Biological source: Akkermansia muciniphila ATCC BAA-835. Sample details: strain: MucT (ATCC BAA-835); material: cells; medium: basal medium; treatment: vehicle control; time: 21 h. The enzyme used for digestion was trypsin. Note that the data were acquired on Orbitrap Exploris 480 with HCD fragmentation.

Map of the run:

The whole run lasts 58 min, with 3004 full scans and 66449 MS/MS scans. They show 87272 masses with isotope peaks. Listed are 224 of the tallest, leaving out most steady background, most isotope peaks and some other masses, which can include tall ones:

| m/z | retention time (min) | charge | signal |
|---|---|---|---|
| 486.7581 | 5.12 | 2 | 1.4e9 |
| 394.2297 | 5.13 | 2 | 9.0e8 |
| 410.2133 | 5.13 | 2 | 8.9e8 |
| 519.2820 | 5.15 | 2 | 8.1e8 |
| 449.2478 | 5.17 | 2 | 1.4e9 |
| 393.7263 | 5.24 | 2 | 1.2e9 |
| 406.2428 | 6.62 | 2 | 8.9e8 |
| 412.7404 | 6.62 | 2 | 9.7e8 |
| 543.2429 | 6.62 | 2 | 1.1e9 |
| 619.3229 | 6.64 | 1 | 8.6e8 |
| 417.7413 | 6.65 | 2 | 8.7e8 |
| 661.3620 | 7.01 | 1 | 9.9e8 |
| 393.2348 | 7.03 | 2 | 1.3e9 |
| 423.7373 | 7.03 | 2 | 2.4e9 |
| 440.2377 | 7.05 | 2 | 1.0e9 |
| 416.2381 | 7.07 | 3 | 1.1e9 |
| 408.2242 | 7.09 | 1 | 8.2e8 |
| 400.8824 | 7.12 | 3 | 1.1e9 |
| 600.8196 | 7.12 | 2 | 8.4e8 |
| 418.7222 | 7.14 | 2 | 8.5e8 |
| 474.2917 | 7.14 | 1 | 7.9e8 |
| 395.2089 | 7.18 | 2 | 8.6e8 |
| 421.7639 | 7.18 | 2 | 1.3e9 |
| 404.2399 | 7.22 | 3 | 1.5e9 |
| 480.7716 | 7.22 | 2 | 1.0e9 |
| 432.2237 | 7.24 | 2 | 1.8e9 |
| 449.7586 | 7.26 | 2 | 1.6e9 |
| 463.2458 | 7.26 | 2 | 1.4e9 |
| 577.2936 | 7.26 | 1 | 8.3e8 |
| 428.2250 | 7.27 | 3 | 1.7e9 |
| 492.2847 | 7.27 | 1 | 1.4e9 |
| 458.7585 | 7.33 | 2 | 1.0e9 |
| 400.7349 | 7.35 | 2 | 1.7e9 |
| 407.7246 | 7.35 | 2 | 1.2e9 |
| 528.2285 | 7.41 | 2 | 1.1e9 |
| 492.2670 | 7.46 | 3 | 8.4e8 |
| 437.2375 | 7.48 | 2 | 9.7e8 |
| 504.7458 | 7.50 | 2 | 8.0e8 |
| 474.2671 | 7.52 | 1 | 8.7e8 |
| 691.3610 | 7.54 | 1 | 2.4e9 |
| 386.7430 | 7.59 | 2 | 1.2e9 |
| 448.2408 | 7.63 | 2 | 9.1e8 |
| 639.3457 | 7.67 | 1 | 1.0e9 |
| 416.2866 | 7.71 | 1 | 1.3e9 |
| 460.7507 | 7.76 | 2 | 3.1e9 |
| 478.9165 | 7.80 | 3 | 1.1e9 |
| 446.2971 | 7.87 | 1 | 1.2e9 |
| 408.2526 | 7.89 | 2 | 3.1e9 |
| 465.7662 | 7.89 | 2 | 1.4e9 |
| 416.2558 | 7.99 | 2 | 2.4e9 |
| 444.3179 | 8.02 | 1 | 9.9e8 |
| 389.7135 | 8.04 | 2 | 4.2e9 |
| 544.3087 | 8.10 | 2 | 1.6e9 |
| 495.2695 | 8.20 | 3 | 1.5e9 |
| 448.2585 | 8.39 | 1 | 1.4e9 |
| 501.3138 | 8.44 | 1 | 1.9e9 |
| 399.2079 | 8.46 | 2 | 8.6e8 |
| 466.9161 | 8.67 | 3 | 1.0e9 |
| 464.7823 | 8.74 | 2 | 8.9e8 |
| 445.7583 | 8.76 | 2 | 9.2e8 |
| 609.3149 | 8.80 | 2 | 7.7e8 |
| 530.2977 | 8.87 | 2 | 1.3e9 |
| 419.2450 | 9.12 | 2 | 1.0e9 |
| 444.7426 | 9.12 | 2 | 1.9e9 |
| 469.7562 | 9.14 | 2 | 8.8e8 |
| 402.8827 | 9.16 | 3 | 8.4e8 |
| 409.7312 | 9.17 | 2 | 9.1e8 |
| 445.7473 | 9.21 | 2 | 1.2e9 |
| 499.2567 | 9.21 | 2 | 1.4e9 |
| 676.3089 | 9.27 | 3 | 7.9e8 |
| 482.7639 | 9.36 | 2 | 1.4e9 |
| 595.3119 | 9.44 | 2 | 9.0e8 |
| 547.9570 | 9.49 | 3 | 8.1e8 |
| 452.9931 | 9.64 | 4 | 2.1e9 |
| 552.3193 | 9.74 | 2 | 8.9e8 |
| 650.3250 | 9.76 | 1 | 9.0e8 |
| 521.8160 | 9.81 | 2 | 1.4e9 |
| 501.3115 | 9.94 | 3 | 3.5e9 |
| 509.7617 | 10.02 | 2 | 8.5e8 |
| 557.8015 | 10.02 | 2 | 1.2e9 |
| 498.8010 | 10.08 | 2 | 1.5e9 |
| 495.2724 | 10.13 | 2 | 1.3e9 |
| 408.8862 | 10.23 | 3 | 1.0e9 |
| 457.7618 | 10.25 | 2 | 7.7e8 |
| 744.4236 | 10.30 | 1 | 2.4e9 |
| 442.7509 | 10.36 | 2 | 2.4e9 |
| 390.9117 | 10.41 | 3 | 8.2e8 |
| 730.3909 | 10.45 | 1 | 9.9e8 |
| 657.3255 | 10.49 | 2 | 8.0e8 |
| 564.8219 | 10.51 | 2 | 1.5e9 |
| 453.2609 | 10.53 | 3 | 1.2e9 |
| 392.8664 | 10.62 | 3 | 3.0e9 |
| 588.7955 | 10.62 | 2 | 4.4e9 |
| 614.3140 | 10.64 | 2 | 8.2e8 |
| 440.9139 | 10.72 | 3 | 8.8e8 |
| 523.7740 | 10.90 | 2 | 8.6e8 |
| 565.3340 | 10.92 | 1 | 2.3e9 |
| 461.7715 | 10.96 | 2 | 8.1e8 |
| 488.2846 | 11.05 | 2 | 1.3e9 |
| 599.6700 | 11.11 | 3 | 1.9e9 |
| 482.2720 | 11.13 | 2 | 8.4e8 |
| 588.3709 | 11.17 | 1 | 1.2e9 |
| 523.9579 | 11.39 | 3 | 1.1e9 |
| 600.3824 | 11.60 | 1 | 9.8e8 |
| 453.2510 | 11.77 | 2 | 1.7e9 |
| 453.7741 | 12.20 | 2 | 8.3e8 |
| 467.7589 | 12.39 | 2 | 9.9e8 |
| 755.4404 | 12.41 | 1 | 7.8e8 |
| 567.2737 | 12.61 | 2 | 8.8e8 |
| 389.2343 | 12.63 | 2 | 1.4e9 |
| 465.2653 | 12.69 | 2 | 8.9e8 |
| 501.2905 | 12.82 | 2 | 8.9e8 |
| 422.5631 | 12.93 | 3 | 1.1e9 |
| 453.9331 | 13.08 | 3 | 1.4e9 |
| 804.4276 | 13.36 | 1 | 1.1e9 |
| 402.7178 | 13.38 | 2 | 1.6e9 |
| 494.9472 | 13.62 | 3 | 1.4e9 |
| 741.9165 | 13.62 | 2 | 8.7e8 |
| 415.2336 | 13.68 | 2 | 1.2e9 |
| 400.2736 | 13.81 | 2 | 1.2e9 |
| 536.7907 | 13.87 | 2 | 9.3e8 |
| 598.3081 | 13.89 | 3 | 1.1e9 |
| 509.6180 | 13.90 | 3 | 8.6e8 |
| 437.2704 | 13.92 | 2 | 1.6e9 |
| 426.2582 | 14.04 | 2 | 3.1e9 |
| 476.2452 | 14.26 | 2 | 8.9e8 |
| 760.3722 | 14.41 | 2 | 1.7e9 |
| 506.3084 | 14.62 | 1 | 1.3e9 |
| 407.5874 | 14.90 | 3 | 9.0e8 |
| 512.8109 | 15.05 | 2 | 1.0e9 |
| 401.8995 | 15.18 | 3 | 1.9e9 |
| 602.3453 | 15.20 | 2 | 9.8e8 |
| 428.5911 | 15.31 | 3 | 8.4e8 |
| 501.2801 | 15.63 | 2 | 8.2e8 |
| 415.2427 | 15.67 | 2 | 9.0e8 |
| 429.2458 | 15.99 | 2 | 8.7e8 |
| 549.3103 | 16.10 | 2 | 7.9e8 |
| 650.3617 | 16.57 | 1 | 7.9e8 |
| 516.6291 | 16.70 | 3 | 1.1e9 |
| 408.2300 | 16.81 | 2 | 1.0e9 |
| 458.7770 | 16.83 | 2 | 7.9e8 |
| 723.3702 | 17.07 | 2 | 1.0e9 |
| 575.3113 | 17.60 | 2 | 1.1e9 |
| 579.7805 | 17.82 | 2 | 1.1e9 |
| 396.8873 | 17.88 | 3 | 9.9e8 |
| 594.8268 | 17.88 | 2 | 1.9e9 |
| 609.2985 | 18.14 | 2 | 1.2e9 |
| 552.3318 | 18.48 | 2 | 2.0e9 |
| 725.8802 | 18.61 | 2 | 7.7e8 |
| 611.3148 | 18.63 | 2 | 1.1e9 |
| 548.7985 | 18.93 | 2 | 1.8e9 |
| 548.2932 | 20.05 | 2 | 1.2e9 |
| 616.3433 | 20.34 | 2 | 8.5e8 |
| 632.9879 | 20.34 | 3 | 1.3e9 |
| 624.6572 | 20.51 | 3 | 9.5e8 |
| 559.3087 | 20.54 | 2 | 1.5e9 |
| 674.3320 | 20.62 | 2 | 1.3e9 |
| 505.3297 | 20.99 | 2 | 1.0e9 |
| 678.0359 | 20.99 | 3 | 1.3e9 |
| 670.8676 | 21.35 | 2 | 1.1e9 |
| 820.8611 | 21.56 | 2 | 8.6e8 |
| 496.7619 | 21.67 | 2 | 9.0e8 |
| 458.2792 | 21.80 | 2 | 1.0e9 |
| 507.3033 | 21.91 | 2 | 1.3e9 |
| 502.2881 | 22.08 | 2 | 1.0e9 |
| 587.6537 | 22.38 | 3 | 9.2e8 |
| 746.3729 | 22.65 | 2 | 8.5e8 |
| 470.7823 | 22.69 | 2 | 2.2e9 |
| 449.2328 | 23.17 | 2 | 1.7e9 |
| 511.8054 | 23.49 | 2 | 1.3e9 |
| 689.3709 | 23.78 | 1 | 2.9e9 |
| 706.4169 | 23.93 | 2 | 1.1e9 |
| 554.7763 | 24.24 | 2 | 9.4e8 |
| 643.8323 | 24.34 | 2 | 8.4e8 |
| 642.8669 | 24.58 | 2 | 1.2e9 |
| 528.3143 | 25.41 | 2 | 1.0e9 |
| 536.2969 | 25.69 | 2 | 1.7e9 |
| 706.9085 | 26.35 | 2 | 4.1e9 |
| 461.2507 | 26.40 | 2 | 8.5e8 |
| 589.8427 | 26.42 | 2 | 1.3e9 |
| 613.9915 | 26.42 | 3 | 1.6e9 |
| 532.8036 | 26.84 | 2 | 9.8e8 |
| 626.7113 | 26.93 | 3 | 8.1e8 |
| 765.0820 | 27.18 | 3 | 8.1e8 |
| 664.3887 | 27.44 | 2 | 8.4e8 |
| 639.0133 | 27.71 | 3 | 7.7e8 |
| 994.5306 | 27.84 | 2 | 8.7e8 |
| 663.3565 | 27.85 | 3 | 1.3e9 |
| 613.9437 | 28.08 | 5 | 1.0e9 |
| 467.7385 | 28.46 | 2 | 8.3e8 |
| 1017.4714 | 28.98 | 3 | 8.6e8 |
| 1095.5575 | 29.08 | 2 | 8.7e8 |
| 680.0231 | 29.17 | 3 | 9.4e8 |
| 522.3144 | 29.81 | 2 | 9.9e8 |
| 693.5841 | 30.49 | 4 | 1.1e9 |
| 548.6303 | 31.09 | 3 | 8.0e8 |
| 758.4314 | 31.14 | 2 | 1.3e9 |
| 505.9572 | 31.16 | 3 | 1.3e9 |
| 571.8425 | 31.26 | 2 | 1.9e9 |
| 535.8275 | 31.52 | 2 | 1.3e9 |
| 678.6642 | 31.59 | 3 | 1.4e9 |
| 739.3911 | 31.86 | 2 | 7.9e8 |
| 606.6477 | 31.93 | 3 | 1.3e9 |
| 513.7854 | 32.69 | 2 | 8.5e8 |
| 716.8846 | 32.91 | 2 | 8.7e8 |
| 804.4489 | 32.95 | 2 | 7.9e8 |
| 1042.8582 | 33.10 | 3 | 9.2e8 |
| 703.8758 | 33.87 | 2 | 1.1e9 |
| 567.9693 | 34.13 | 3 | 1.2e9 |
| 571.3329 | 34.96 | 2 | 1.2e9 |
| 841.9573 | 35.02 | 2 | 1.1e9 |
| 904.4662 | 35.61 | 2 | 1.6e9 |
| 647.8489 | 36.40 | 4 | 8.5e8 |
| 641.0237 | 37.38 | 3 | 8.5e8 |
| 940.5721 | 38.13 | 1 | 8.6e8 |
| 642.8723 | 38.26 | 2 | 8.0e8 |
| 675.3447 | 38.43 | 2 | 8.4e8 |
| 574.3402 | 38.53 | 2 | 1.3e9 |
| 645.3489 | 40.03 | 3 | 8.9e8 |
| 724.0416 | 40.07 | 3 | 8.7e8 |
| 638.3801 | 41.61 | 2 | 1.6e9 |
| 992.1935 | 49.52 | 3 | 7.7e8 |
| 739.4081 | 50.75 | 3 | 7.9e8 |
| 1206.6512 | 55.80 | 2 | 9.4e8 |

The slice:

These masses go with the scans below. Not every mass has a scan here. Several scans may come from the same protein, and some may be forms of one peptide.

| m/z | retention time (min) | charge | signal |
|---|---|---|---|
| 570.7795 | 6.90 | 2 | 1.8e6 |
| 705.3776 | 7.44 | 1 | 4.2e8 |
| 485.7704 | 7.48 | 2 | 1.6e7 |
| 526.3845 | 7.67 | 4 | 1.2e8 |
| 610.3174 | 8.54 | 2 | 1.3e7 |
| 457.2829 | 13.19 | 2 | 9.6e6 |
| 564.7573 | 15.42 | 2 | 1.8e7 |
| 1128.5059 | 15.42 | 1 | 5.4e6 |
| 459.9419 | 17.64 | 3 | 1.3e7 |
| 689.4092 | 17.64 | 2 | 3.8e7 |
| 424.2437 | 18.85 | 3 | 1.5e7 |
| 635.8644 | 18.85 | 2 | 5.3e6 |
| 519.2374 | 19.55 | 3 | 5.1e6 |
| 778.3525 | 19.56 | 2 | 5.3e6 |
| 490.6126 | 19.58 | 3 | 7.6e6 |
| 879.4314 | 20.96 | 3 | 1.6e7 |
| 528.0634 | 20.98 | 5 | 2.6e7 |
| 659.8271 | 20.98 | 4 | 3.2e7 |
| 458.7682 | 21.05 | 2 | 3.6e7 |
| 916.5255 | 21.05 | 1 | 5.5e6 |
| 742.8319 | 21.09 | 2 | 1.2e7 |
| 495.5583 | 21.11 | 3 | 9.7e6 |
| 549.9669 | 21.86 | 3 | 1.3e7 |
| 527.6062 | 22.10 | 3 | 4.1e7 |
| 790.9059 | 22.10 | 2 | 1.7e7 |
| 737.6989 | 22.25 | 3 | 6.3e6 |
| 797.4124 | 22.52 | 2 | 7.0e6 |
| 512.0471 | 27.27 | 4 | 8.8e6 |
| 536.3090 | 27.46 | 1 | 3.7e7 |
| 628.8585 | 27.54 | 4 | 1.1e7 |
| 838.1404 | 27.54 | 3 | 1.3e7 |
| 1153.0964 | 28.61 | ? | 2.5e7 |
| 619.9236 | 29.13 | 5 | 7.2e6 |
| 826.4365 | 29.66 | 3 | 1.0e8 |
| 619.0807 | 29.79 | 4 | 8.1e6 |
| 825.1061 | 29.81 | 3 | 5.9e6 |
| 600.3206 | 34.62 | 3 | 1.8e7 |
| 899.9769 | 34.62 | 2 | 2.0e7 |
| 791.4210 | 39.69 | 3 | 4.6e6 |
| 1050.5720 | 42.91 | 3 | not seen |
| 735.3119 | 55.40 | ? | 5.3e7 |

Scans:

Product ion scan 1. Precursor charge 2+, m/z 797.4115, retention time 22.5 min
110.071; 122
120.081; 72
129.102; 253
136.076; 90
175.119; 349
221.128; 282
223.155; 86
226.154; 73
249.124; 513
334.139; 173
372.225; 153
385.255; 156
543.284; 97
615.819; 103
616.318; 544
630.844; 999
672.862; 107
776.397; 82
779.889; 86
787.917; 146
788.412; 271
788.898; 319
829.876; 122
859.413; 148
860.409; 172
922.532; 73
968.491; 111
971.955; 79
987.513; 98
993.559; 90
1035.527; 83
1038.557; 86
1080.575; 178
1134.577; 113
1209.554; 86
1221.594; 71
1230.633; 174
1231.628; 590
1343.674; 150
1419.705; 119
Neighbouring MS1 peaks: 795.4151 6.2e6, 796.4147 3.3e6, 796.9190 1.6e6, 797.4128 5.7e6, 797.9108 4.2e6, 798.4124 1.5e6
Top candidate: AFDYSANNARVPLR 0.60
Source protein: Uncharacterized protein (Amuc_1169, B2URA9), if the peptide is right
Assigned peaks: 630.84 y11++, 175.12 y1, 788.90 p-NH3++, 788.41 p-H2O++, 334.14 b3, 385.26 y3, 1419.71 b13, 993.56 y9-NH3, 136.08 imm. Y, 1209.55 b11, 120.08 imm. F

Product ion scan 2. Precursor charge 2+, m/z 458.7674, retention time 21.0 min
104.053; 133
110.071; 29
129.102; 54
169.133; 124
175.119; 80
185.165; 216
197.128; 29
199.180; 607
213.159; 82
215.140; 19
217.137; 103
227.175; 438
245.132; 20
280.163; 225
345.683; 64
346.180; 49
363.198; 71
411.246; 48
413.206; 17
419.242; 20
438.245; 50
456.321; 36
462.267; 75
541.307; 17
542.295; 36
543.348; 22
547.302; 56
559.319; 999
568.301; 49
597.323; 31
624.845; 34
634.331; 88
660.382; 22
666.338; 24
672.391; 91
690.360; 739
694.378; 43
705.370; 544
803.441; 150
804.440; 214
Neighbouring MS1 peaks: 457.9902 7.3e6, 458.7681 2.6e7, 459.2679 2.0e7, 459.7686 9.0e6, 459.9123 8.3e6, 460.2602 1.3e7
Top candidate: IIMPVSTR 0.98
Source protein: Uncharacterized protein (Amuc_1169, B2URA9)
Assigned peaks: 559.32 y5, 690.36 y6, 199.18 a2, 227.18 b2, 280.16 y5++, 803.44 y7, 104.05 imm. M, 169.13 PV-CO internal, 217.14 IM-CO internal, 175.12 y1, 462.27 y4, 363.20 y3, 345.68 y6++, 542.30 y5-NH3, 197.13 PV internal, 245.13 IM internal, 541.31 y5-H2O

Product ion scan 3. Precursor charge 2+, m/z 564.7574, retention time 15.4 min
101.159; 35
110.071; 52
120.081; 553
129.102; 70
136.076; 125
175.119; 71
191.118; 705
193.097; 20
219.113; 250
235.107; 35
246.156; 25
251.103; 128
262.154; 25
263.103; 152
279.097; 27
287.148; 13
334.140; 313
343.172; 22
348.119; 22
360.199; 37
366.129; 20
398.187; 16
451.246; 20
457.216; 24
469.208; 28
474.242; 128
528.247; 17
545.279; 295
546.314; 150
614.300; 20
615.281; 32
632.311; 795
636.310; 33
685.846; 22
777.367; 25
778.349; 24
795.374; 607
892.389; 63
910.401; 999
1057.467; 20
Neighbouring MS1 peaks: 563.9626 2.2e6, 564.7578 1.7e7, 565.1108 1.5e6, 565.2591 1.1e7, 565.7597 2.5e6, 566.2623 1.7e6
Top candidate: AFDYSANNAR 0.99
Source protein: Uncharacterized protein (Amuc_1169, B2URA9)
Assigned peaks: 910.40 y8, 632.31 y6, 191.12 a2, 795.37 y7, 120.08 imm. F, 334.14 b3, 545.28 y5, 219.11 b2, 263.10 FD internal, 474.24 y4, 251.10 YS internal, 136.08 imm. Y, 175.12 y1, 892.39 y8-H2O, 360.20 y3, 235.11 FD-CO internal, 615.28 y6-NH3, 279.10 DY internal, 246.16 y2, 777.37 y7-H2O, 778.35 y7-NH3, 457.22 y4-NH3, 343.17 y3-NH3, 348.12 DYS-H2O internal, 614.30 y6-H2O, 1057.47 y9, 366.13 DYS internal, 528.25 y5-NH3, 398.19 y7++

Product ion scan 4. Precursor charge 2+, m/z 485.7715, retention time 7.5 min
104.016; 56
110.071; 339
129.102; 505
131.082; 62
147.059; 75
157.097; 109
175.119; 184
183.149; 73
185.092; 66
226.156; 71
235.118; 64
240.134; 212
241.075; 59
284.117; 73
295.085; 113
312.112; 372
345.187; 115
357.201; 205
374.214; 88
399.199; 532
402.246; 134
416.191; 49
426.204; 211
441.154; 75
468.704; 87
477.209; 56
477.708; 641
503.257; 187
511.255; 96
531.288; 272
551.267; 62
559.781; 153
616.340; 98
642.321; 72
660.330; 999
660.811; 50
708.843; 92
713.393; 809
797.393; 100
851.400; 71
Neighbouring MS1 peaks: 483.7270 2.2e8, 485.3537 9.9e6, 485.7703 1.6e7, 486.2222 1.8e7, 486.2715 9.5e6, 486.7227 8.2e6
Top candidate: EKPIEGAAR 0.95
Source protein: Uncharacterized protein (Amuc_1169, B2URA9)
Assigned peaks: 713.39 y7, 240.13 b2-H2O, 357.20 y7++, 503.26 y5, 175.12 y1, 616.34 y6, 374.21 y4

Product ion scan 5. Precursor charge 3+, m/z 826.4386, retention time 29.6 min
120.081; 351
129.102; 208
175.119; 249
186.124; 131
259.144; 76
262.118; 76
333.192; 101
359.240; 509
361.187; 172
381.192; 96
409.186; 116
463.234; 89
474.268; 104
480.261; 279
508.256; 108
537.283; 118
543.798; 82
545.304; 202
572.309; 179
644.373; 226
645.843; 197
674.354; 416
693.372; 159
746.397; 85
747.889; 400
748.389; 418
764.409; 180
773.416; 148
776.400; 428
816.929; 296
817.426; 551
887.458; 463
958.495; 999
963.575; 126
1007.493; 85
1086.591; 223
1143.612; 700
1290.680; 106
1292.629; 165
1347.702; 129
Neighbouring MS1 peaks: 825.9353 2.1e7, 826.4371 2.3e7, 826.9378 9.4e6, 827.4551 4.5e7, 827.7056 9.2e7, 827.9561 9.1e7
Top candidate: EVLIQVNPQDHSALISQNQICK 0.35; alternatively TTRQVMKDLAESRPSLGYAPTR 0.20
The evidence is split between these peptides.
Source protein: Uncharacterized protein (Amuc_1169, B2URA9), if the peptide is right
Assigned peaks for the leading candidate: 129.10 y1-H2O
Looks chimeric with: VGFGFGKANEVADAIR (2+, m/z 825.94): 175.12 y1, 359.24 y3, 361.19 b4, 474.27 y4, 508.26 b5, 545.30 y5, 644.37 y6, 693.37 b7, 764.41 b8, 773.42 y7, 887.46 y8, 958.50 y9, 1007.49 b10, 1086.59 y10, 1143.61 y11, 1290.68 y12, 1292.63 b13, 1347.70 y13

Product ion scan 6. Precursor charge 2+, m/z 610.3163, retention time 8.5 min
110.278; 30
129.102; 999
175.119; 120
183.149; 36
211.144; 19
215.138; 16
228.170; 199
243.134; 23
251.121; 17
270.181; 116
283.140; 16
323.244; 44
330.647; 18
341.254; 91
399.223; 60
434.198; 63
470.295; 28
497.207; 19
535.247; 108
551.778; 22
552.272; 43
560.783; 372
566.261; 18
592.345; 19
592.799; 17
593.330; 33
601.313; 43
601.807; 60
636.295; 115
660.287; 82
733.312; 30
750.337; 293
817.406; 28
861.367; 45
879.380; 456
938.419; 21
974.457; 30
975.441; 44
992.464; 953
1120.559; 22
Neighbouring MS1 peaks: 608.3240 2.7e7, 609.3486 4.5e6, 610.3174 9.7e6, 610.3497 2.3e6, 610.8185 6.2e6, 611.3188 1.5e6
Top candidate: VKLENTTGSDR 0.99
Source protein: Uncharacterized protein (Amuc_1169, B2URA9)
Assigned peaks: 992.46 y9, 879.38 y8, 560.78 y10++, 750.34 y7, 228.17 b2, 175.12 y1, 636.30 y6, 535.25 y5, 341.25 b3, 434.20 y4, 601.81 p-NH3++, 861.37 y8-H2O, 323.24 b3-H2O, 975.44 y9-NH3, 552.27 y10-NH3++, 601.31 p-H2O++, 974.46 y9-H2O, 733.31 y7-NH3, 470.30 b4, 243.13 LE internal, 551.78 y10-H2O++, 1120.56 y10, 211.14 b2-NH3, 215.14 LE-CO internal

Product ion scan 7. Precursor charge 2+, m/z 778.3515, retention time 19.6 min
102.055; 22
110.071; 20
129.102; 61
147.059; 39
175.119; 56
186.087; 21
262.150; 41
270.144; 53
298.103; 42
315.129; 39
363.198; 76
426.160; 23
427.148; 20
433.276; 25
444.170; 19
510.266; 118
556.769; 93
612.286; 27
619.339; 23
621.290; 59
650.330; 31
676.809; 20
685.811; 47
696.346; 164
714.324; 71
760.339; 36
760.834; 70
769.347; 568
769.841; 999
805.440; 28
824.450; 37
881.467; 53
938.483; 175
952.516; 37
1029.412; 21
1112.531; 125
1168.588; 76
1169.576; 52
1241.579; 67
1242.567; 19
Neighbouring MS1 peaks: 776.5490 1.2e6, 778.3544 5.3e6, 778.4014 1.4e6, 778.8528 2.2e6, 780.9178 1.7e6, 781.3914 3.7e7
Top candidate: QGEEC[+71.0371]GGKWFTSR 0.90
Source protein: Uncharacterized protein (Amuc_1169, B2URA9)
Assigned peaks: 769.84 p-NH3++, 769.35 p-H2O++, 938.48 y8, 696.35 y5, 1112.53 y9, 510.27 y4, 556.77 y9++, 363.20 y3, 714.32 y12++, 1241.58 y10, 621.29 y10++, 175.12 y1, 881.47 y7, 685.81 y11++, 298.10 b3-NH3, 262.15 y2, 315.13 b3, 612.29 y10-H2O++, 426.16 b4-H2O, 102.06 imm. E, 1029.41 b9-NH3, 186.09 b2, 676.81 y11-H2O++, 427.15 b4-NH3, 444.17 b4

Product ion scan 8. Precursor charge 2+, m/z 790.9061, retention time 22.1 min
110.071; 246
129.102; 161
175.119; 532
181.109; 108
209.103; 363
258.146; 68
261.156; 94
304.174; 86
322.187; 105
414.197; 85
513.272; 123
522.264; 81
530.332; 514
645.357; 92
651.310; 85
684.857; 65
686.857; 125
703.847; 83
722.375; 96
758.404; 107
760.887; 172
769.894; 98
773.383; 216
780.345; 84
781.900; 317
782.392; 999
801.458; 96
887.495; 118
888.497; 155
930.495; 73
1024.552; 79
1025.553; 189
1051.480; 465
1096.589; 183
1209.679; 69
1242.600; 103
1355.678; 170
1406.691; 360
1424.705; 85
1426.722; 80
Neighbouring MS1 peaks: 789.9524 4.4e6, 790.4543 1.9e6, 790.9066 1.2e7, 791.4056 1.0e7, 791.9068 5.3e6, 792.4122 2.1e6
Top candidate: HALAEEERDLLER 0.99
Source protein: Uncharacterized protein (Amuc_1054, B2UQZ5)
Assigned peaks: 782.39 p-NH3++, 175.12 y1, 530.33 y4, 1051.48 b9, 209.10 b2, 1406.69 b12, 781.90 p-H2O++, 110.07 imm. H, 1355.68 y11-NH3, 686.86 y11++, 181.11 a2, 322.19 b3, 1242.60 y10-NH3, 722.38 y12++, 801.46 y6, 645.36 y5, 304.17 b3-H2O, 651.31 b6, 780.35 b7, 703.85 b12++, 522.26 b5, 1426.72 y12-NH3, 930.50 y7

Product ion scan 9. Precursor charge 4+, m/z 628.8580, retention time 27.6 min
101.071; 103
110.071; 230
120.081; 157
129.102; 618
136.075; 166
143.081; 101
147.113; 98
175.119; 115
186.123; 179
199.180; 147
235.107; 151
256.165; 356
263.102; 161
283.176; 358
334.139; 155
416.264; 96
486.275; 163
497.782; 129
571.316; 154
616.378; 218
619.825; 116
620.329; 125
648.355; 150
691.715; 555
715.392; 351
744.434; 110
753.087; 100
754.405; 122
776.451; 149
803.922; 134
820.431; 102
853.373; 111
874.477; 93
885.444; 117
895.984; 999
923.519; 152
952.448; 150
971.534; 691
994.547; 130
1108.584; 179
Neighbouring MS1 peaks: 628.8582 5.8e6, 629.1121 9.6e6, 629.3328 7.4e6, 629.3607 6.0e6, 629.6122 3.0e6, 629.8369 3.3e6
Top candidate: AAIIAPGKPSVTAVQHPGVMAVIER 0.90
Source protein: Dihydrofolate synthase/folylpolyglutamate synthase (Amuc_0918, B2UQL5)
Assigned peaks: 895.98 y17++, 971.53 y9, 691.72 y20+++, 283.18 PGK internal, 256.17 b3, 715.39 y21+++, 110.07 imm. H, 1108.58 y10, 186.12 GK internal, 486.28 y9++, 754.41 y14++, 175.12 y1, 101.07 imm. Q, 143.08 b2, 753.09 y22+++, 874.48 y8
Looks chimeric with: DFAFKLEGTTK (2+, m/z 628.83): 147.11 y1, 263.10 b2, 334.14 b3, 648.36 y6, 776.45 y7, 923.52 y8

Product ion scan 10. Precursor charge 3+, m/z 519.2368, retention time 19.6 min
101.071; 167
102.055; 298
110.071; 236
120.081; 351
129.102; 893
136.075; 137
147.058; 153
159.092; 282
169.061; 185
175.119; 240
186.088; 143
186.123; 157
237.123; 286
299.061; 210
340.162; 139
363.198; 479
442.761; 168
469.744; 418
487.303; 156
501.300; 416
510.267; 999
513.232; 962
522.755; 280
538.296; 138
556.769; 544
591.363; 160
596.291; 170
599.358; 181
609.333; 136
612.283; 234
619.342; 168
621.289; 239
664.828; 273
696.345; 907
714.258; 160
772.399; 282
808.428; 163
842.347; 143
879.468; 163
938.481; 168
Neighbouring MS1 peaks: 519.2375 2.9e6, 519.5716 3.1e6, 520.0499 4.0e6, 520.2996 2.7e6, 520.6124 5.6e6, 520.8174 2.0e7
The same neutral mass as scan 7, at another charge and at about the same time. Shared peaks include that scan's b2, y1, y3, y4, y5, y8, y9++ and y10++.
Top candidate: QGEEC[+71.0371]GGKWFTSR 0.90
Source protein: Uncharacterized protein (Amuc_1169, B2URA9)
Assigned peaks: 510.27 y4, 513.23 p-H2O+++, 696.35 y5, 556.77 y9++, 363.20 y3, 469.74 y8++, 120.08 imm. F, 102.06 imm. E, 159.09 imm. W, 175.12 y1, 621.29 y10++, 612.28 y10-H2O++, 169.06 b2-NH3, 938.48 y8, 101.07 a1, 186.12 GK internal, 186.09 b2, 842.35 b8-H2O, 340.16 y5-NH3++

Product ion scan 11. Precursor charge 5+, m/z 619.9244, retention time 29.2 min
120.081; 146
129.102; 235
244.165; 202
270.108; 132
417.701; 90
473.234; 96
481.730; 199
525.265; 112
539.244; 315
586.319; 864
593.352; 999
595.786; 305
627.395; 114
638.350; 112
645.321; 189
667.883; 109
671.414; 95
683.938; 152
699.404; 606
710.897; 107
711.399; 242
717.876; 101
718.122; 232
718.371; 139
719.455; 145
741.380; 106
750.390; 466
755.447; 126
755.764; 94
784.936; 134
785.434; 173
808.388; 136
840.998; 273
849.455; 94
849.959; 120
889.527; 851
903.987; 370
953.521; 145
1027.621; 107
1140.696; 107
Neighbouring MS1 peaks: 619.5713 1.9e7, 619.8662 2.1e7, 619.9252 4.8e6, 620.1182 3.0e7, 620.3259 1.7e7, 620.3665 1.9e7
Top candidate: VQWPGRFERLETPPLVLDGAHNEHAAR 0.90
Source protein: Dihydrofolate synthase/folylpolyglutamate synthase (Amuc_0918, B2UQL5)
Assigned peaks: 750.39 b12++, 903.99 b15++, 539.24 y10++, 595.79 y11++, 481.73 y9++, 645.32 y12++, 120.08 imm. F, 953.52 b16++, 741.38 b12-H2O++, 417.70 y7++
Looks chimeric with: KEGTGILPGDAALIIDTKKPTLPK (4+, m/z 619.87): 244.17 y2, 473.23 b5, 586.32 b6, 699.40 b7, 1140.70 y10

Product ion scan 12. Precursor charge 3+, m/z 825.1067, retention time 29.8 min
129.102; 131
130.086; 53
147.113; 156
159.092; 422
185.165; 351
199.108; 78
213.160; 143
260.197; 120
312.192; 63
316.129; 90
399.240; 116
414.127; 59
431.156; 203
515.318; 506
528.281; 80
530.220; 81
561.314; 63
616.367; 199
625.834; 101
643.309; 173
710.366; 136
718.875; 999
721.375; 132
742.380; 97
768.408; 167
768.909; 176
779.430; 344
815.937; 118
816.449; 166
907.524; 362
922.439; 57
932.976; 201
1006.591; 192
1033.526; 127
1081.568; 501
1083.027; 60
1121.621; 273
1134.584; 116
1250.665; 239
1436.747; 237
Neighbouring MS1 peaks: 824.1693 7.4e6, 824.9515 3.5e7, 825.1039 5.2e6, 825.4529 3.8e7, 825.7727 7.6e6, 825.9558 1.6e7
Top candidate: TPIPSLPGAHQRENAALALETMR 0.60
Source protein: Dihydrofolate synthase/folylpolyglutamate synthase (Amuc_0918, B2UQL5), if the peptide is right
Assigned peaks: 1081.57 y20++, 932.98 y17++, 816.45 b9-H2O, 721.38 y20+++, 199.11 b2, 312.19 b3
Looks chimeric with: LVWEDVKYTPGTLK (2+, m/z 824.95): 147.11 y1, 213.16 b2, 260.20 y2, 399.24 b3, 515.32 y5, 528.28 b4, 616.37 y6, 643.31 b5, 742.38 b6, 779.43 y7, 907.52 y8, 1006.59 y9, 1121.62 y10, 1134.58 b9, 1250.67 y11, 1436.75 y12

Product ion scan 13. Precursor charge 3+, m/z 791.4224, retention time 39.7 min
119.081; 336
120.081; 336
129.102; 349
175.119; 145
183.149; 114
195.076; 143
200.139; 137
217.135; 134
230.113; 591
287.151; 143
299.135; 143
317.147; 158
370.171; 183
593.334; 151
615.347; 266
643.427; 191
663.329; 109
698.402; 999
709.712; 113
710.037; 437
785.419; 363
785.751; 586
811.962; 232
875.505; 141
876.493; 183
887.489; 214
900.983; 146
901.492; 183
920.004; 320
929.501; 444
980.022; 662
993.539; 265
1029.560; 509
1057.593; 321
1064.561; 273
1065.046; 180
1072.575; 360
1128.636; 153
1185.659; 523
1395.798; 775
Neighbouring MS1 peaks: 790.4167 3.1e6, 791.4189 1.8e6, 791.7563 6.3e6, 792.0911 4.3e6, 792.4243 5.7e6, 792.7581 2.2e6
Top candidate: QWVTGGGNLWLIGDRGLSVSTR 0.90
Source protein: Uncharacterized protein (Amuc_1169, B2URA9)
Assigned peaks: 980.02 y19++, 785.75 p-NH3+++, 1029.56 y20++, 929.50 y18++, 785.42 p-H2O+++, 901.49 y17++ 13C, 900.98 y17++, 175.12 y1, 287.15 a2, 875.51 y8

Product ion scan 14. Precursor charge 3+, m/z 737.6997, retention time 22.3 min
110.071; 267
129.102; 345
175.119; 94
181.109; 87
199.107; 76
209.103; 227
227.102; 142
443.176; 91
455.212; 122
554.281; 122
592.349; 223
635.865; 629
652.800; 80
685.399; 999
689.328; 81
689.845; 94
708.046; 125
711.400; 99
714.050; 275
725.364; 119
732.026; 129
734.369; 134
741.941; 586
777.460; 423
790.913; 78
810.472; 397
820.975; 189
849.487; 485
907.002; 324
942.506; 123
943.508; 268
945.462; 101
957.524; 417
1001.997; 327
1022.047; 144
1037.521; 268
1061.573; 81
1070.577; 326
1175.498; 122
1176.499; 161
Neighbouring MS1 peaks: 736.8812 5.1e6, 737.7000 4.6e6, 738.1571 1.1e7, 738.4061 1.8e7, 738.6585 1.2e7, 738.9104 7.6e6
Compared with scan 8, this peptide measures about 630.28 Da heavier. Recurring here: that scan's b2. Shifted by that mass, divided by the ion's charge: scan 8's y11++ to 1002.00 (y16++ here), y12++ to 1037.52 (y17++ here).
Top candidate: HALAEEERDLLERQNMEK 0.60
Source protein: Uncharacterized protein (Amuc_1054, B2UQZ5), if the peptide is right
Assigned peaks: 129.10 y1-H2O, 1002.00 y16++, 1037.52 y17++, 110.07 imm. H, 209.10 b2, 732.03 p-NH3+++, 945.46 y15++, 181.11 a2

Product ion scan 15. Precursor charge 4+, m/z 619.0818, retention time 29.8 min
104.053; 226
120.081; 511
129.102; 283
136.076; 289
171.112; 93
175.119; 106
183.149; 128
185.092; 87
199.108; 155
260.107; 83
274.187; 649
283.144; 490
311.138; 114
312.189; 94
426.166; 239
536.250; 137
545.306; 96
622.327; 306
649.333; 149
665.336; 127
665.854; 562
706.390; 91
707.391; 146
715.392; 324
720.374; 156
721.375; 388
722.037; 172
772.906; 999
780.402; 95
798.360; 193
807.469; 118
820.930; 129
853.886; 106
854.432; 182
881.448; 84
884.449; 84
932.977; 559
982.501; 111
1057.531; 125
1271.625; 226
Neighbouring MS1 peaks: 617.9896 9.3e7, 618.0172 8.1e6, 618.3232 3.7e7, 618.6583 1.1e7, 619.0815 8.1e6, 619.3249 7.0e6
Top candidate: TPIPSLPGAHQRENAALALETMR 0.90
Source protein: Dihydrofolate synthase/folylpolyglutamate synthase (Amuc_0918, B2UQL5)
Assigned peaks: 932.98 y17++, 721.38 y20+++, 104.05 imm. M, 720.37 y6, 199.11 b2, 649.33 y5, 536.25 y4, 820.93 b16++, 175.12 y1, 312.19 b3, 171.11 a2, 884.45 y16++

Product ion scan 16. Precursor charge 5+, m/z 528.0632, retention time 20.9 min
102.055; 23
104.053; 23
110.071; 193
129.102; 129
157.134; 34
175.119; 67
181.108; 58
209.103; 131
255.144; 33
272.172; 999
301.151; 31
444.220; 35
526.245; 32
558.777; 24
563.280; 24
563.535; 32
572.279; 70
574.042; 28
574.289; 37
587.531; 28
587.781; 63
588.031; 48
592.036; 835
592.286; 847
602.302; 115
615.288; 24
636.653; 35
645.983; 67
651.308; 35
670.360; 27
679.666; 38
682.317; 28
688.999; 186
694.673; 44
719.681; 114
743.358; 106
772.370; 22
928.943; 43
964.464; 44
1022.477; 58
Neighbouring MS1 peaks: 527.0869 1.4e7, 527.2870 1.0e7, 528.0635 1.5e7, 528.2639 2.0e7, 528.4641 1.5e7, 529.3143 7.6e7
Compared with scan 8, this peptide measures about 1055.48 Da heavier. The peaks in common include scan 8's b2, b6 and y1.
Top candidate: HALAEEERDLLERQNMEKGDPR 0.90
Source protein: Uncharacterized protein (Amuc_1054, B2UQZ5)
Assigned peaks: 272.17 y2, 110.07 imm. H, 689.00 b17+++, 209.10 b2, 602.30 b15+++, 645.98 b16+++, 175.12 y1, 181.11 a2, 651.31 b6, 444.22 y4, 255.14 y2-NH3, 526.25 b9++, 301.15 KGD internal, 102.06 imm. E, 104.05 imm. M, 772.37 y19+++

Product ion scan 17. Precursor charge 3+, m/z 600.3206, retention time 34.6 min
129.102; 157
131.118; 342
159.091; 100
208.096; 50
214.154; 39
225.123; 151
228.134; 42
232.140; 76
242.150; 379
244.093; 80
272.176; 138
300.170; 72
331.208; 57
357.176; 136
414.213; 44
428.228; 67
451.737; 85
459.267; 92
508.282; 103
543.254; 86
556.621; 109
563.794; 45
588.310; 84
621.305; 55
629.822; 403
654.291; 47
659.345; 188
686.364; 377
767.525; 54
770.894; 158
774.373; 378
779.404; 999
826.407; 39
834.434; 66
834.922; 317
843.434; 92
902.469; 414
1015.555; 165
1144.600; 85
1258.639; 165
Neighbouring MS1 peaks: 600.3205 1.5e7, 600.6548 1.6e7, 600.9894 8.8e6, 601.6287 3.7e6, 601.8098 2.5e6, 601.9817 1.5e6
Top candidate: LQWLNEIKDAEQVGR 0.99
Source protein: Uncharacterized protein (Amuc_1054, B2UQZ5)
Assigned peaks: 779.40 y13++, 902.47 y8, 629.82 y11++, 242.15 b2, 774.37 y7, 686.36 y12++, 834.92 y14-NH3++, 659.35 y6, 1015.56 y9, 1258.64 y11, 770.89 y13-NH3++, 225.12 b2-NH3, 272.18 WL-CO internal, 357.18 LNE internal, 508.28 y9++, 159.09 imm. W, 459.27 y4, 843.43 y14++, 543.25 WLNE internal, 451.74 y8++, 1144.60 y10, 588.31 y5, 244.09 NE internal, 232.14 y2, 300.17 WL internal, 428.23 b3, 834.43 y14-H2O++, 331.21 y3, 621.31 y11-NH3++, 563.79 y10-H2O++, 414.21 WLN internal, 228.13 LN internal, 214.15 a2

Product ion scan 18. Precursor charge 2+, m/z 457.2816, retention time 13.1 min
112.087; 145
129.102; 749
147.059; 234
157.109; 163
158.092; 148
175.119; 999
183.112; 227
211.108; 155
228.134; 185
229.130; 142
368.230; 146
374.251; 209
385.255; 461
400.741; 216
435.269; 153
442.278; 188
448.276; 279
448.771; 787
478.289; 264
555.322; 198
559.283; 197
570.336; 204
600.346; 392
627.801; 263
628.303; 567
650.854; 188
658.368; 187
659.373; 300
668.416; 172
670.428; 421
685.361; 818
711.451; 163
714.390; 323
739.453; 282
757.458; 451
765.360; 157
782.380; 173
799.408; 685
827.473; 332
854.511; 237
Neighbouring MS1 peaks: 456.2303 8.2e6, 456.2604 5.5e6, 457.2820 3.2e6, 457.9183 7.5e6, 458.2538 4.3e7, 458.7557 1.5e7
Top candidate: RSPLTIAR 0.99
Source protein: Dihydrofolate synthase/folylpolyglutamate synthase (Amuc_0918, B2UQL5)
Assigned peaks: 175.12 y1, 448.77 p-NH3++, 757.46 y7, 670.43 y6, 739.45 b7, 448.28 p-H2O++, 555.32 b5, 442.28 y4-H2O, 668.42 b6, 711.45 a7, 157.11 y1-H2O, 158.09 y1-NH3, 112.09 imm. R-NH3, 229.13 y2-NH3
Looks chimeric with: ACEIKLNPEAKR (3+, m/z 457.92): 374.25 y3, 600.35 y5, 714.39 y6, 827.47 y7

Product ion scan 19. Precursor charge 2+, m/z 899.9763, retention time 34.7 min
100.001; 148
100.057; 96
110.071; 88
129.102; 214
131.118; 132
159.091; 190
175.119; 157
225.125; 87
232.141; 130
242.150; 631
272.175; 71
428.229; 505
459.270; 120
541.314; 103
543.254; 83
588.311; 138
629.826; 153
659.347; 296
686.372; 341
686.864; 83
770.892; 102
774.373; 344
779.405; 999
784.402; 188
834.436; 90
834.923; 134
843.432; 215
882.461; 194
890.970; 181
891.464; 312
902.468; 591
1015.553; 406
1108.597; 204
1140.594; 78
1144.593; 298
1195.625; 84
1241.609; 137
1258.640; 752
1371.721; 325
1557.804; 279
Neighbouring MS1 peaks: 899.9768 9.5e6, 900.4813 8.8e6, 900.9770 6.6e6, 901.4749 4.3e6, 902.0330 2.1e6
Same neutral mass as scan 17, at another charge and at about the same time. The peaks in common include scan 17's y7, y8, y9, y10, y11, y11++, y13++ and y14++.
Top candidate: LQWLNEIKDAEQVGR 0.99
Source protein: Uncharacterized protein (Amuc_1054, B2UQZ5)
Assigned peaks: 779.41 y13++, 1258.64 y11, 242.15 b2, 902.47 y8, 428.23 b3, 1015.55 y9, 774.37 y7, 1371.72 y12, 891.46 p-NH3++, 1144.59 y10, 659.35 y6, 1557.80 y13, 843.43 y14++, 159.09 imm. W, 784.40 b6, 890.97 p-H2O++, 175.12 y1, 629.83 y11++, 588.31 y5, 1241.61 y11-NH3, 834.92 y14-NH3++, 232.14 y2, 459.27 y4, 541.31 b4, 770.89 y13-NH3++, 834.44 y14-H2O++, 225.13 b2-NH3, 543.25 WLNE internal

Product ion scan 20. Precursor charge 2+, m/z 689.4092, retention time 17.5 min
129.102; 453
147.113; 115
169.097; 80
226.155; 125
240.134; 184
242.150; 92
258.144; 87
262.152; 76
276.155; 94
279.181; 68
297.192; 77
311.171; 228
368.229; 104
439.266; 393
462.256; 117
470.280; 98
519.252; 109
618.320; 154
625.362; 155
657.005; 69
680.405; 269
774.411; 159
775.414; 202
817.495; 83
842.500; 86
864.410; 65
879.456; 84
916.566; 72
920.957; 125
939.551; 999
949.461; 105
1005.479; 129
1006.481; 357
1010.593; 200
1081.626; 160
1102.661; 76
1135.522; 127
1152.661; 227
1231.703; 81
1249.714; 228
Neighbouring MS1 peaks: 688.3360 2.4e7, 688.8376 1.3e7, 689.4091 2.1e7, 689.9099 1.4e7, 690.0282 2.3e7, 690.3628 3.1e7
Top candidate: KPAAAPPIAVSVEK 0.99
Source protein: Uncharacterized protein (Amuc_1169, B2URA9)
Assigned peaks: 939.55 y9, 129.10 y1-H2O, 439.27 b5, 680.41 p-H2O++, 311.17 PAAA internal, 1249.71 y13, 1152.66 y12, 1010.59 y10, 240.13 PAA internal, 1081.63 y11, 625.36 y13++, 226.16 b2, 462.26 y4, 147.11 y1, 368.23 b4, 470.28 y9++, 276.16 y2, 258.14 y2-H2O, 842.50 y8, 817.50 b9, 1231.70 b13, 169.10 PA internal, 297.19 b3, 1102.66 b12, 916.57 b10, 279.18 b3-H2O

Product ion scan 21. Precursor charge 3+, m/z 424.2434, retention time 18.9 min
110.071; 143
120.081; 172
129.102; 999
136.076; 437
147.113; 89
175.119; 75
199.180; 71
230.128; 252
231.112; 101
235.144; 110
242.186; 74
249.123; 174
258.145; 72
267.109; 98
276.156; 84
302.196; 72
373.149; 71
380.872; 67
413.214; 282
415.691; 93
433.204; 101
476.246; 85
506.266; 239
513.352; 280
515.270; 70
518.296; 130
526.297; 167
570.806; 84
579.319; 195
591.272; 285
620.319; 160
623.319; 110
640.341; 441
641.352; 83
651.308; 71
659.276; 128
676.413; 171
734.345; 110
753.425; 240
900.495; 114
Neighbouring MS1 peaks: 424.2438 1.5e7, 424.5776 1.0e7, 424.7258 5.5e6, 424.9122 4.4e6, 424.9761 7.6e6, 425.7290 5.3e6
Top candidate: LKEFINLHEK 0.99
Source protein: Uncharacterized protein (Amuc_1169, B2URA9)
Assigned peaks: 129.10 y1-H2O, 640.34 y5, 413.21 y3, 753.43 y6, 506.27 y8-H2O++, 579.32 y9++, 120.08 imm. F, 526.30 y4, 110.07 imm. H, 518.30 b4, 900.50 y7, 623.32 y5-NH3, 147.11 y1, 570.81 y9-NH3++, 276.16 y2, 242.19 b2, 258.15 y2-H2O, 515.27 y8++

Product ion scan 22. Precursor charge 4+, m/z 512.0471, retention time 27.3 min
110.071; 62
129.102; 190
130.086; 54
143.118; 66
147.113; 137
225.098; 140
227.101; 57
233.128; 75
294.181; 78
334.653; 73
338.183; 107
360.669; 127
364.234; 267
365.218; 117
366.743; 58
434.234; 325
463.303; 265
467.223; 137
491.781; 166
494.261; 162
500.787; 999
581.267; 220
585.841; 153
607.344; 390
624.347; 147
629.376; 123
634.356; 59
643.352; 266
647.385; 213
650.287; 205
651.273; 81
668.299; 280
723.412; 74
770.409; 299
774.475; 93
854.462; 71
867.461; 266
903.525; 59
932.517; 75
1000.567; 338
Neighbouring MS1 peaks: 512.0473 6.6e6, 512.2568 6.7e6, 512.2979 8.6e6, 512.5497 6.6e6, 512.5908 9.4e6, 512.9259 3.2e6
Top candidate: ILHVPSLDGLPEEEKKLK 0.99
Source protein: Uncharacterized protein (Amuc_1169, B2URA9)
Assigned peaks: 500.79 y8++, 1000.57 y8, 364.23 b3, 643.35 y11++, 463.30 b4, 647.39 b6, 129.10 y1-H2O, 491.78 y8-H2O++, 585.84 y10++, 147.11 y1, 629.38 b6-H2O, 774.48 y6, 932.52 b9, 110.07 imm. H, 634.36 y11-H2O++, 903.53 y7, 227.10 PE internal, 130.09 y1-NH3
Looks chimeric with: SHLENSPYLEAFK (3+, m/z 512.26): 225.10 b2, 294.18 y2, 338.18 b3, 365.22 y3, 467.22 b4, 494.26 y4, 581.27 b5, 607.34 y5, 668.30 b6, 770.41 y6, 867.46 y7

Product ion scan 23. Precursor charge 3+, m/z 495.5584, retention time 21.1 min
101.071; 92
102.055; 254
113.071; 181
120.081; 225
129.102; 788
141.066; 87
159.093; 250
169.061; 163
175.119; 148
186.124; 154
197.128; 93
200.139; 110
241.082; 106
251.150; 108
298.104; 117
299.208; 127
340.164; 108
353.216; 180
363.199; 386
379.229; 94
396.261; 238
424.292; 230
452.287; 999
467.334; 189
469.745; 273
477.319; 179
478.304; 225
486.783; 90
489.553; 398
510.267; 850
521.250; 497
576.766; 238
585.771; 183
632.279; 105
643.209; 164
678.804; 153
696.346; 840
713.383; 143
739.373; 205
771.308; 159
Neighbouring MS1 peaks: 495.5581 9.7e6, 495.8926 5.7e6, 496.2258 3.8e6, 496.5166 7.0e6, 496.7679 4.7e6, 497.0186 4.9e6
Relative to scan 7, the neutral mass is about 71.04 Da lighter. Recurring here: scan 7's y1, y3, y4 and y5. Shifted by that mass, divided by the ion's charge: that scan's y9++ to 521.25, y10++ to 585.77, y12++ to 678.80.
Top candidate: QGEECGGKWFTSR 0.99
Source protein: Uncharacterized protein (Amuc_1169, B2URA9)
Assigned peaks: 510.27 y4, 696.35 y5, 521.25 y9++, 489.55 p-H2O+++, 363.20 y3, 469.75 y8++, 102.06 imm. E, 159.09 imm. W, 576.77 y10-H2O++, 120.08 imm. F, 585.77 y10++, 643.21 b7-H2O, 169.06 b2-NH3, 771.31 b8-H2O, 186.12 GK internal, 678.80 y12++, 175.12 y1, 298.10 b3-NH3, 340.16 y5-NH3++, 101.07 a1

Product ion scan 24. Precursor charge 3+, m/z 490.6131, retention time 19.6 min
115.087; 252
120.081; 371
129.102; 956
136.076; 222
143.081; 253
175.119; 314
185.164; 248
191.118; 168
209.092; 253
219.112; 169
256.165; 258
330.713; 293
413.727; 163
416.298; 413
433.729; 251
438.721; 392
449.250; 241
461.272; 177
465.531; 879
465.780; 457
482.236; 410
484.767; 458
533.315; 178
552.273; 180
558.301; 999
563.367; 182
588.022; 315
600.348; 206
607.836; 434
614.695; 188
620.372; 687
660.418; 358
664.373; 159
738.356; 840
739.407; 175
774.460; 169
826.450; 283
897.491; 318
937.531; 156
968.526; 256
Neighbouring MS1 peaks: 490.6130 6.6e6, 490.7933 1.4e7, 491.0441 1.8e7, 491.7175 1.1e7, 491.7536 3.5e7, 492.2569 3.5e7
Top candidate: AALVFAASADKHIR 0.99
Source protein: Dihydrofolate synthase/folylpolyglutamate synthase (Amuc_0918, B2UQL5)
Assigned peaks: 558.30 y10++, 484.77 y9++, 607.84 y11++, 120.08 imm. F, 897.49 y8, 175.12 y1, 826.45 y7, 256.17 b3, 968.53 y9, 143.08 b2, 115.09 a2, 449.25 y8++, 413.73 y7++, 664.37 y12++

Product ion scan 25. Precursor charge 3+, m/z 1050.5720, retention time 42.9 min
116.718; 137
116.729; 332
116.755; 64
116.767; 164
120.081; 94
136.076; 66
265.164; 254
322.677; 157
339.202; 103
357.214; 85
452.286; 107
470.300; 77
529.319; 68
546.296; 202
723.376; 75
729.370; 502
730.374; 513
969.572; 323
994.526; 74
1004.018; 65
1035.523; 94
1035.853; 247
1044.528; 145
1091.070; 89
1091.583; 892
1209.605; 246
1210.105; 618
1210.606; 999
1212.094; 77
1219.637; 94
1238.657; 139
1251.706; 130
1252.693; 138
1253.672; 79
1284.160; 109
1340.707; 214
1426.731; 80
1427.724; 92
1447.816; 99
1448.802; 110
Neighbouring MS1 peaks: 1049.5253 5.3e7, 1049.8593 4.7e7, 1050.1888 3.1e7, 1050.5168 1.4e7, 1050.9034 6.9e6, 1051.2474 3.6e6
Top candidate: AALTLLETRPGGAPVFQ[+0.9840]STFPGTLNGLTYR 0.55; alternatively AALTLLETRPGGAPVFQSTFPGTLNGLTYR isolated at M+1 0.35
The 1 Da shift has two readings: isotope or deamidation.
Source protein: Uncharacterized protein (Amuc_1169, B2URA9)
Assigned peaks for the leading candidate: 1210.61 y23-H2O++, 1091.58 y10, 969.57 b9, 1340.71 y25++, 546.30 y10++, 1238.66 y11, 1251.71 b13, 1284.16 y24++, 452.29 b5-H2O, 339.20 b4-H2O, 1447.82 b15, 120.08 imm. F, 1219.64 y23++, 1427.72 y13 13C, 1091.07 y21++, 357.21 b4, 1426.73 y13, 470.30 b5, 723.38 y6, 994.53 y9, 136.08 imm. Y

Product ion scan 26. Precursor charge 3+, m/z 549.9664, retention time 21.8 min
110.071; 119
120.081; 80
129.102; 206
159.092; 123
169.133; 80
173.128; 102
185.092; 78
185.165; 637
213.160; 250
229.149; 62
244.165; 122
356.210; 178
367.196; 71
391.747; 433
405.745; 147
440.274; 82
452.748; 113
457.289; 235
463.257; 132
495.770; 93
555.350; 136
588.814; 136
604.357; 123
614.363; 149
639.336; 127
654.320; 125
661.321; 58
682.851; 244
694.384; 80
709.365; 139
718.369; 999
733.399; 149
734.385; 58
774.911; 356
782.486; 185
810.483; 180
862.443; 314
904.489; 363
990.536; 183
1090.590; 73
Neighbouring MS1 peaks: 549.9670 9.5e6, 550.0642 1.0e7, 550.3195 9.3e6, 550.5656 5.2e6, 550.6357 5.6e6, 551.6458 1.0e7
Top candidate: VLASTWKEEFPGRK 0.99
Source protein: Dihydrofolate synthase/folylpolyglutamate synthase (Amuc_0918, B2UQL5)
Assigned peaks: 718.37 y12++, 185.17 a2, 774.91 y13++, 862.44 y7, 213.16 b2, 682.85 y11++, 457.29 y4, 129.10 y1-H2O, 990.54 y8, 733.40 y6, 709.37 y12-H2O++, 588.81 y9++, 639.34 y10++, 159.09 imm. W, 604.36 y5, 495.77 y8++, 120.08 imm. F, 229.15 y4++
Looks chimeric with: SIRKEPVPSLSVPDHPLTPK (4+, m/z 550.06): 244.17 y2, 555.35 y5, 614.36 b5, 810.48 b7, 904.49 y8, 1090.59 y10

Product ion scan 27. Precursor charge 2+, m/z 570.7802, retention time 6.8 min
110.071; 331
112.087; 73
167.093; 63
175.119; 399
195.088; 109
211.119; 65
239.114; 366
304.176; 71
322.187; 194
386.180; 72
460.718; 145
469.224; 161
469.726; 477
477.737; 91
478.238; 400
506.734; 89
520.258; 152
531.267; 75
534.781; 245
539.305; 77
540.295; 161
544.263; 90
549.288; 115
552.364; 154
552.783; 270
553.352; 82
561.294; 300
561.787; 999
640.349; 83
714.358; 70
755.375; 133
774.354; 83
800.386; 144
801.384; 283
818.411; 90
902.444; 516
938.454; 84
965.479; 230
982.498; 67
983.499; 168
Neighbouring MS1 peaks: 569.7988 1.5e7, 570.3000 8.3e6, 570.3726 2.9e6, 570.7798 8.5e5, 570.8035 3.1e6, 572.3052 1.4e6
Top candidate: THFDEAHRK 0.99
Source protein: Uncharacterized protein (Amuc_1169, B2URA9)
Assigned peaks: 902.44 y7, 239.11 b2, 110.07 imm. H, 520.26 y8++, 755.38 y6, 640.35 y5, 112.09 imm. R-NH3, 386.18 b3, 211.12 a2

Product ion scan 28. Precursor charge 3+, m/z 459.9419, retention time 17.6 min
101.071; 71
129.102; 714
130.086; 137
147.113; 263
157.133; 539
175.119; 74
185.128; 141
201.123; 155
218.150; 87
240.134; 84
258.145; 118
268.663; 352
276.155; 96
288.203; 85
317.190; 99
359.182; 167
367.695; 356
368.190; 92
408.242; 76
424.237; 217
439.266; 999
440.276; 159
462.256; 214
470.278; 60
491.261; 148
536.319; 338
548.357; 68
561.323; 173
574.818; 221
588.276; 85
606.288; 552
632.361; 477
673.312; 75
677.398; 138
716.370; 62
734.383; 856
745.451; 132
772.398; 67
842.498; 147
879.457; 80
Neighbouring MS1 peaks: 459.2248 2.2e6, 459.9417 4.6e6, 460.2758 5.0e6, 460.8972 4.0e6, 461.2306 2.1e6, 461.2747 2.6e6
The same neutral mass as scan 20, in a different charge state and at about the same time. The peaks in common include scan 20's b5, y1, y2, y4, y8 and y9++.
Top candidate: KPAAAPPIAVSVEK 0.99
Source protein: Uncharacterized protein (Amuc_1169, B2URA9)
Assigned peaks: 439.27 b5, 129.10 y1-H2O, 157.13 IA-CO internal, 632.36 y6, 268.66 b6++, 536.32 b6, 147.11 y1, 462.26 y4, 561.32 y5, 842.50 y8, 185.13 IA internal, 130.09 y1-NH3, 745.45 y7, 258.15 y2-H2O, 317.19 b7++, 276.16 y2, 240.13 PAA internal, 470.28 y9++

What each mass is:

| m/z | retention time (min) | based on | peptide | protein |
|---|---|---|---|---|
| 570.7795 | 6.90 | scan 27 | THFDEAHRK | Uncharacterized protein (B2URA9) |
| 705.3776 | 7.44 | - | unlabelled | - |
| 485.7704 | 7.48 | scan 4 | EKPIEGAAR | Uncharacterized protein (B2URA9) |
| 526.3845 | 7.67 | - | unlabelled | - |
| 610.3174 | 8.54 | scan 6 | VKLENTTGSDR | Uncharacterized protein (B2URA9) |
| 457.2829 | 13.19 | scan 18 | RSPLTIAR | Dihydrofolate synthase/folylpolyglutamate synthase (B2UQL5) |
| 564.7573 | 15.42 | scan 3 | AFDYSANNAR | Uncharacterized protein (B2URA9) |
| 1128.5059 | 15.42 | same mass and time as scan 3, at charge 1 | AFDYSANNAR | Uncharacterized protein (B2URA9) |
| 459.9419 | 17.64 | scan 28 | KPAAAPPIAVSVEK | Uncharacterized protein (B2URA9) |
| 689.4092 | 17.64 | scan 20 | KPAAAPPIAVSVEK | Uncharacterized protein (B2URA9) |
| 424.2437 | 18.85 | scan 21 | LKEFINLHEK | Uncharacterized protein (B2URA9) |
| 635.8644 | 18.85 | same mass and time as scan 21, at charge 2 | LKEFINLHEK | Uncharacterized protein (B2URA9) |
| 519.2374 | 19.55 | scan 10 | QGEEC[+71.0371]GGKWFTSR | Uncharacterized protein (B2URA9) |
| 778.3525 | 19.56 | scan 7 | QGEEC[+71.0371]GGKWFTSR | Uncharacterized protein (B2URA9) |
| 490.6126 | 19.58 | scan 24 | AALVFAASADKHIR | Dihydrofolate synthase/folylpolyglutamate synthase (B2UQL5) |
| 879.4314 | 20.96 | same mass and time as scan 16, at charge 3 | HALAEEERDLLERQNMEKGDPR | Uncharacterized protein (B2UQZ5) |
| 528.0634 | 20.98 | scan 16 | HALAEEERDLLERQNMEKGDPR | Uncharacterized protein (B2UQZ5) |
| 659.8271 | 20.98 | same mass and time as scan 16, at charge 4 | HALAEEERDLLERQNMEKGDPR | Uncharacterized protein (B2UQZ5) |
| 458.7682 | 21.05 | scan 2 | IIMPVSTR | Uncharacterized protein (B2URA9) |
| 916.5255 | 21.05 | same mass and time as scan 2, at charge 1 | IIMPVSTR | Uncharacterized protein (B2URA9) |
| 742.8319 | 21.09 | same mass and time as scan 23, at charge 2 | QGEECGGKWFTSR | Uncharacterized protein (B2URA9) |
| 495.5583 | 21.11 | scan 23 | QGEECGGKWFTSR | Uncharacterized protein (B2URA9) |
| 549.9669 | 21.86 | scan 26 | VLASTWKEEFPGRK | Dihydrofolate synthase/folylpolyglutamate synthase (B2UQL5) |
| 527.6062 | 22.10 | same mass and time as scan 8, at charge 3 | HALAEEERDLLER | Uncharacterized protein (B2UQZ5) |
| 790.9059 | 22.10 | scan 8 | HALAEEERDLLER | Uncharacterized protein (B2UQZ5) |
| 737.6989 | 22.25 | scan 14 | HALAEEERDLLERQNMEK (uncertain) | Uncharacterized protein (B2UQZ5), if the peptide is right |
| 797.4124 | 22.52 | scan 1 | AFDYSANNARVPLR (uncertain) | Uncharacterized protein (B2URA9), if the peptide is right |
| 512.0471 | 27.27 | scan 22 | ILHVPSLDGLPEEEKKLK | Uncharacterized protein (B2URA9) |
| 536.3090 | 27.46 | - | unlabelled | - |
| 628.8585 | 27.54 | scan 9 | AAIIAPGKPSVTAVQHPGVMAVIER | Dihydrofolate synthase/folylpolyglutamate synthase (B2UQL5) |
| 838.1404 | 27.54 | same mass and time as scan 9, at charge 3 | AAIIAPGKPSVTAVQHPGVMAVIER | Dihydrofolate synthase/folylpolyglutamate synthase (B2UQL5) |
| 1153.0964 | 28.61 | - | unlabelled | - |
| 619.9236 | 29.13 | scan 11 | VQWPGRFERLETPPLVLDGAHNEHAAR | Dihydrofolate synthase/folylpolyglutamate synthase (B2UQL5) |
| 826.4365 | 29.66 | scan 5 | EVLIQVNPQDHSALISQNQICK (only a guess) | Uncharacterized protein (B2URA9), if the peptide is right |
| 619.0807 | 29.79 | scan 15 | TPIPSLPGAHQRENAALALETMR | Dihydrofolate synthase/folylpolyglutamate synthase (B2UQL5) |
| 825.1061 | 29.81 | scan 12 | TPIPSLPGAHQRENAALALETMR (uncertain) | Dihydrofolate synthase/folylpolyglutamate synthase (B2UQL5), if the peptide is right |
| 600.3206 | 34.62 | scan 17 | LQWLNEIKDAEQVGR | Uncharacterized protein (B2UQZ5) |
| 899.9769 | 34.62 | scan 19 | LQWLNEIKDAEQVGR | Uncharacterized protein (B2UQZ5) |
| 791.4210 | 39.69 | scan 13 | QWVTGGGNLWLIGDRGLSVSTR | Uncharacterized protein (B2URA9) |
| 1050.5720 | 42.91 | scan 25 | AALTLLETRPGGAPVFQ[+0.9840]STFPGTLNGLTYR (uncertain) | Uncharacterized protein (B2URA9) |
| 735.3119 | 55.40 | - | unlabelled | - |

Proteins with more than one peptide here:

- Scans 2, 3, 4, 6, 7, 10, 13, 20, 21, 22, 23, 25, 27 and 28: 11 peptides of Uncharacterized protein (Amuc_1169, B2URA9). These scans cover residues 28-51, 56-66, 185-193, 197-218, 225-252, 386-407 and 414-451 of its 527 residues. Scans 1 and 5 may belong here too.
- Scans 8, 16, 17 and 19: 3 peptides of Uncharacterized protein (Amuc_1054, B2UQZ5). These scans cover residues 98-134 of its 249 residues. Scan 14 may belong here too.
- Scans 9, 11, 15, 18, 24 and 26: 6 peptides of Dihydrofolate synthase/folylpolyglutamate synthase (Amuc_0918, B2UQL5). These scans cover residues 181-205, 211-218, 223-245 and 263-317 of its 404 residues. Scan 12 may belong here too.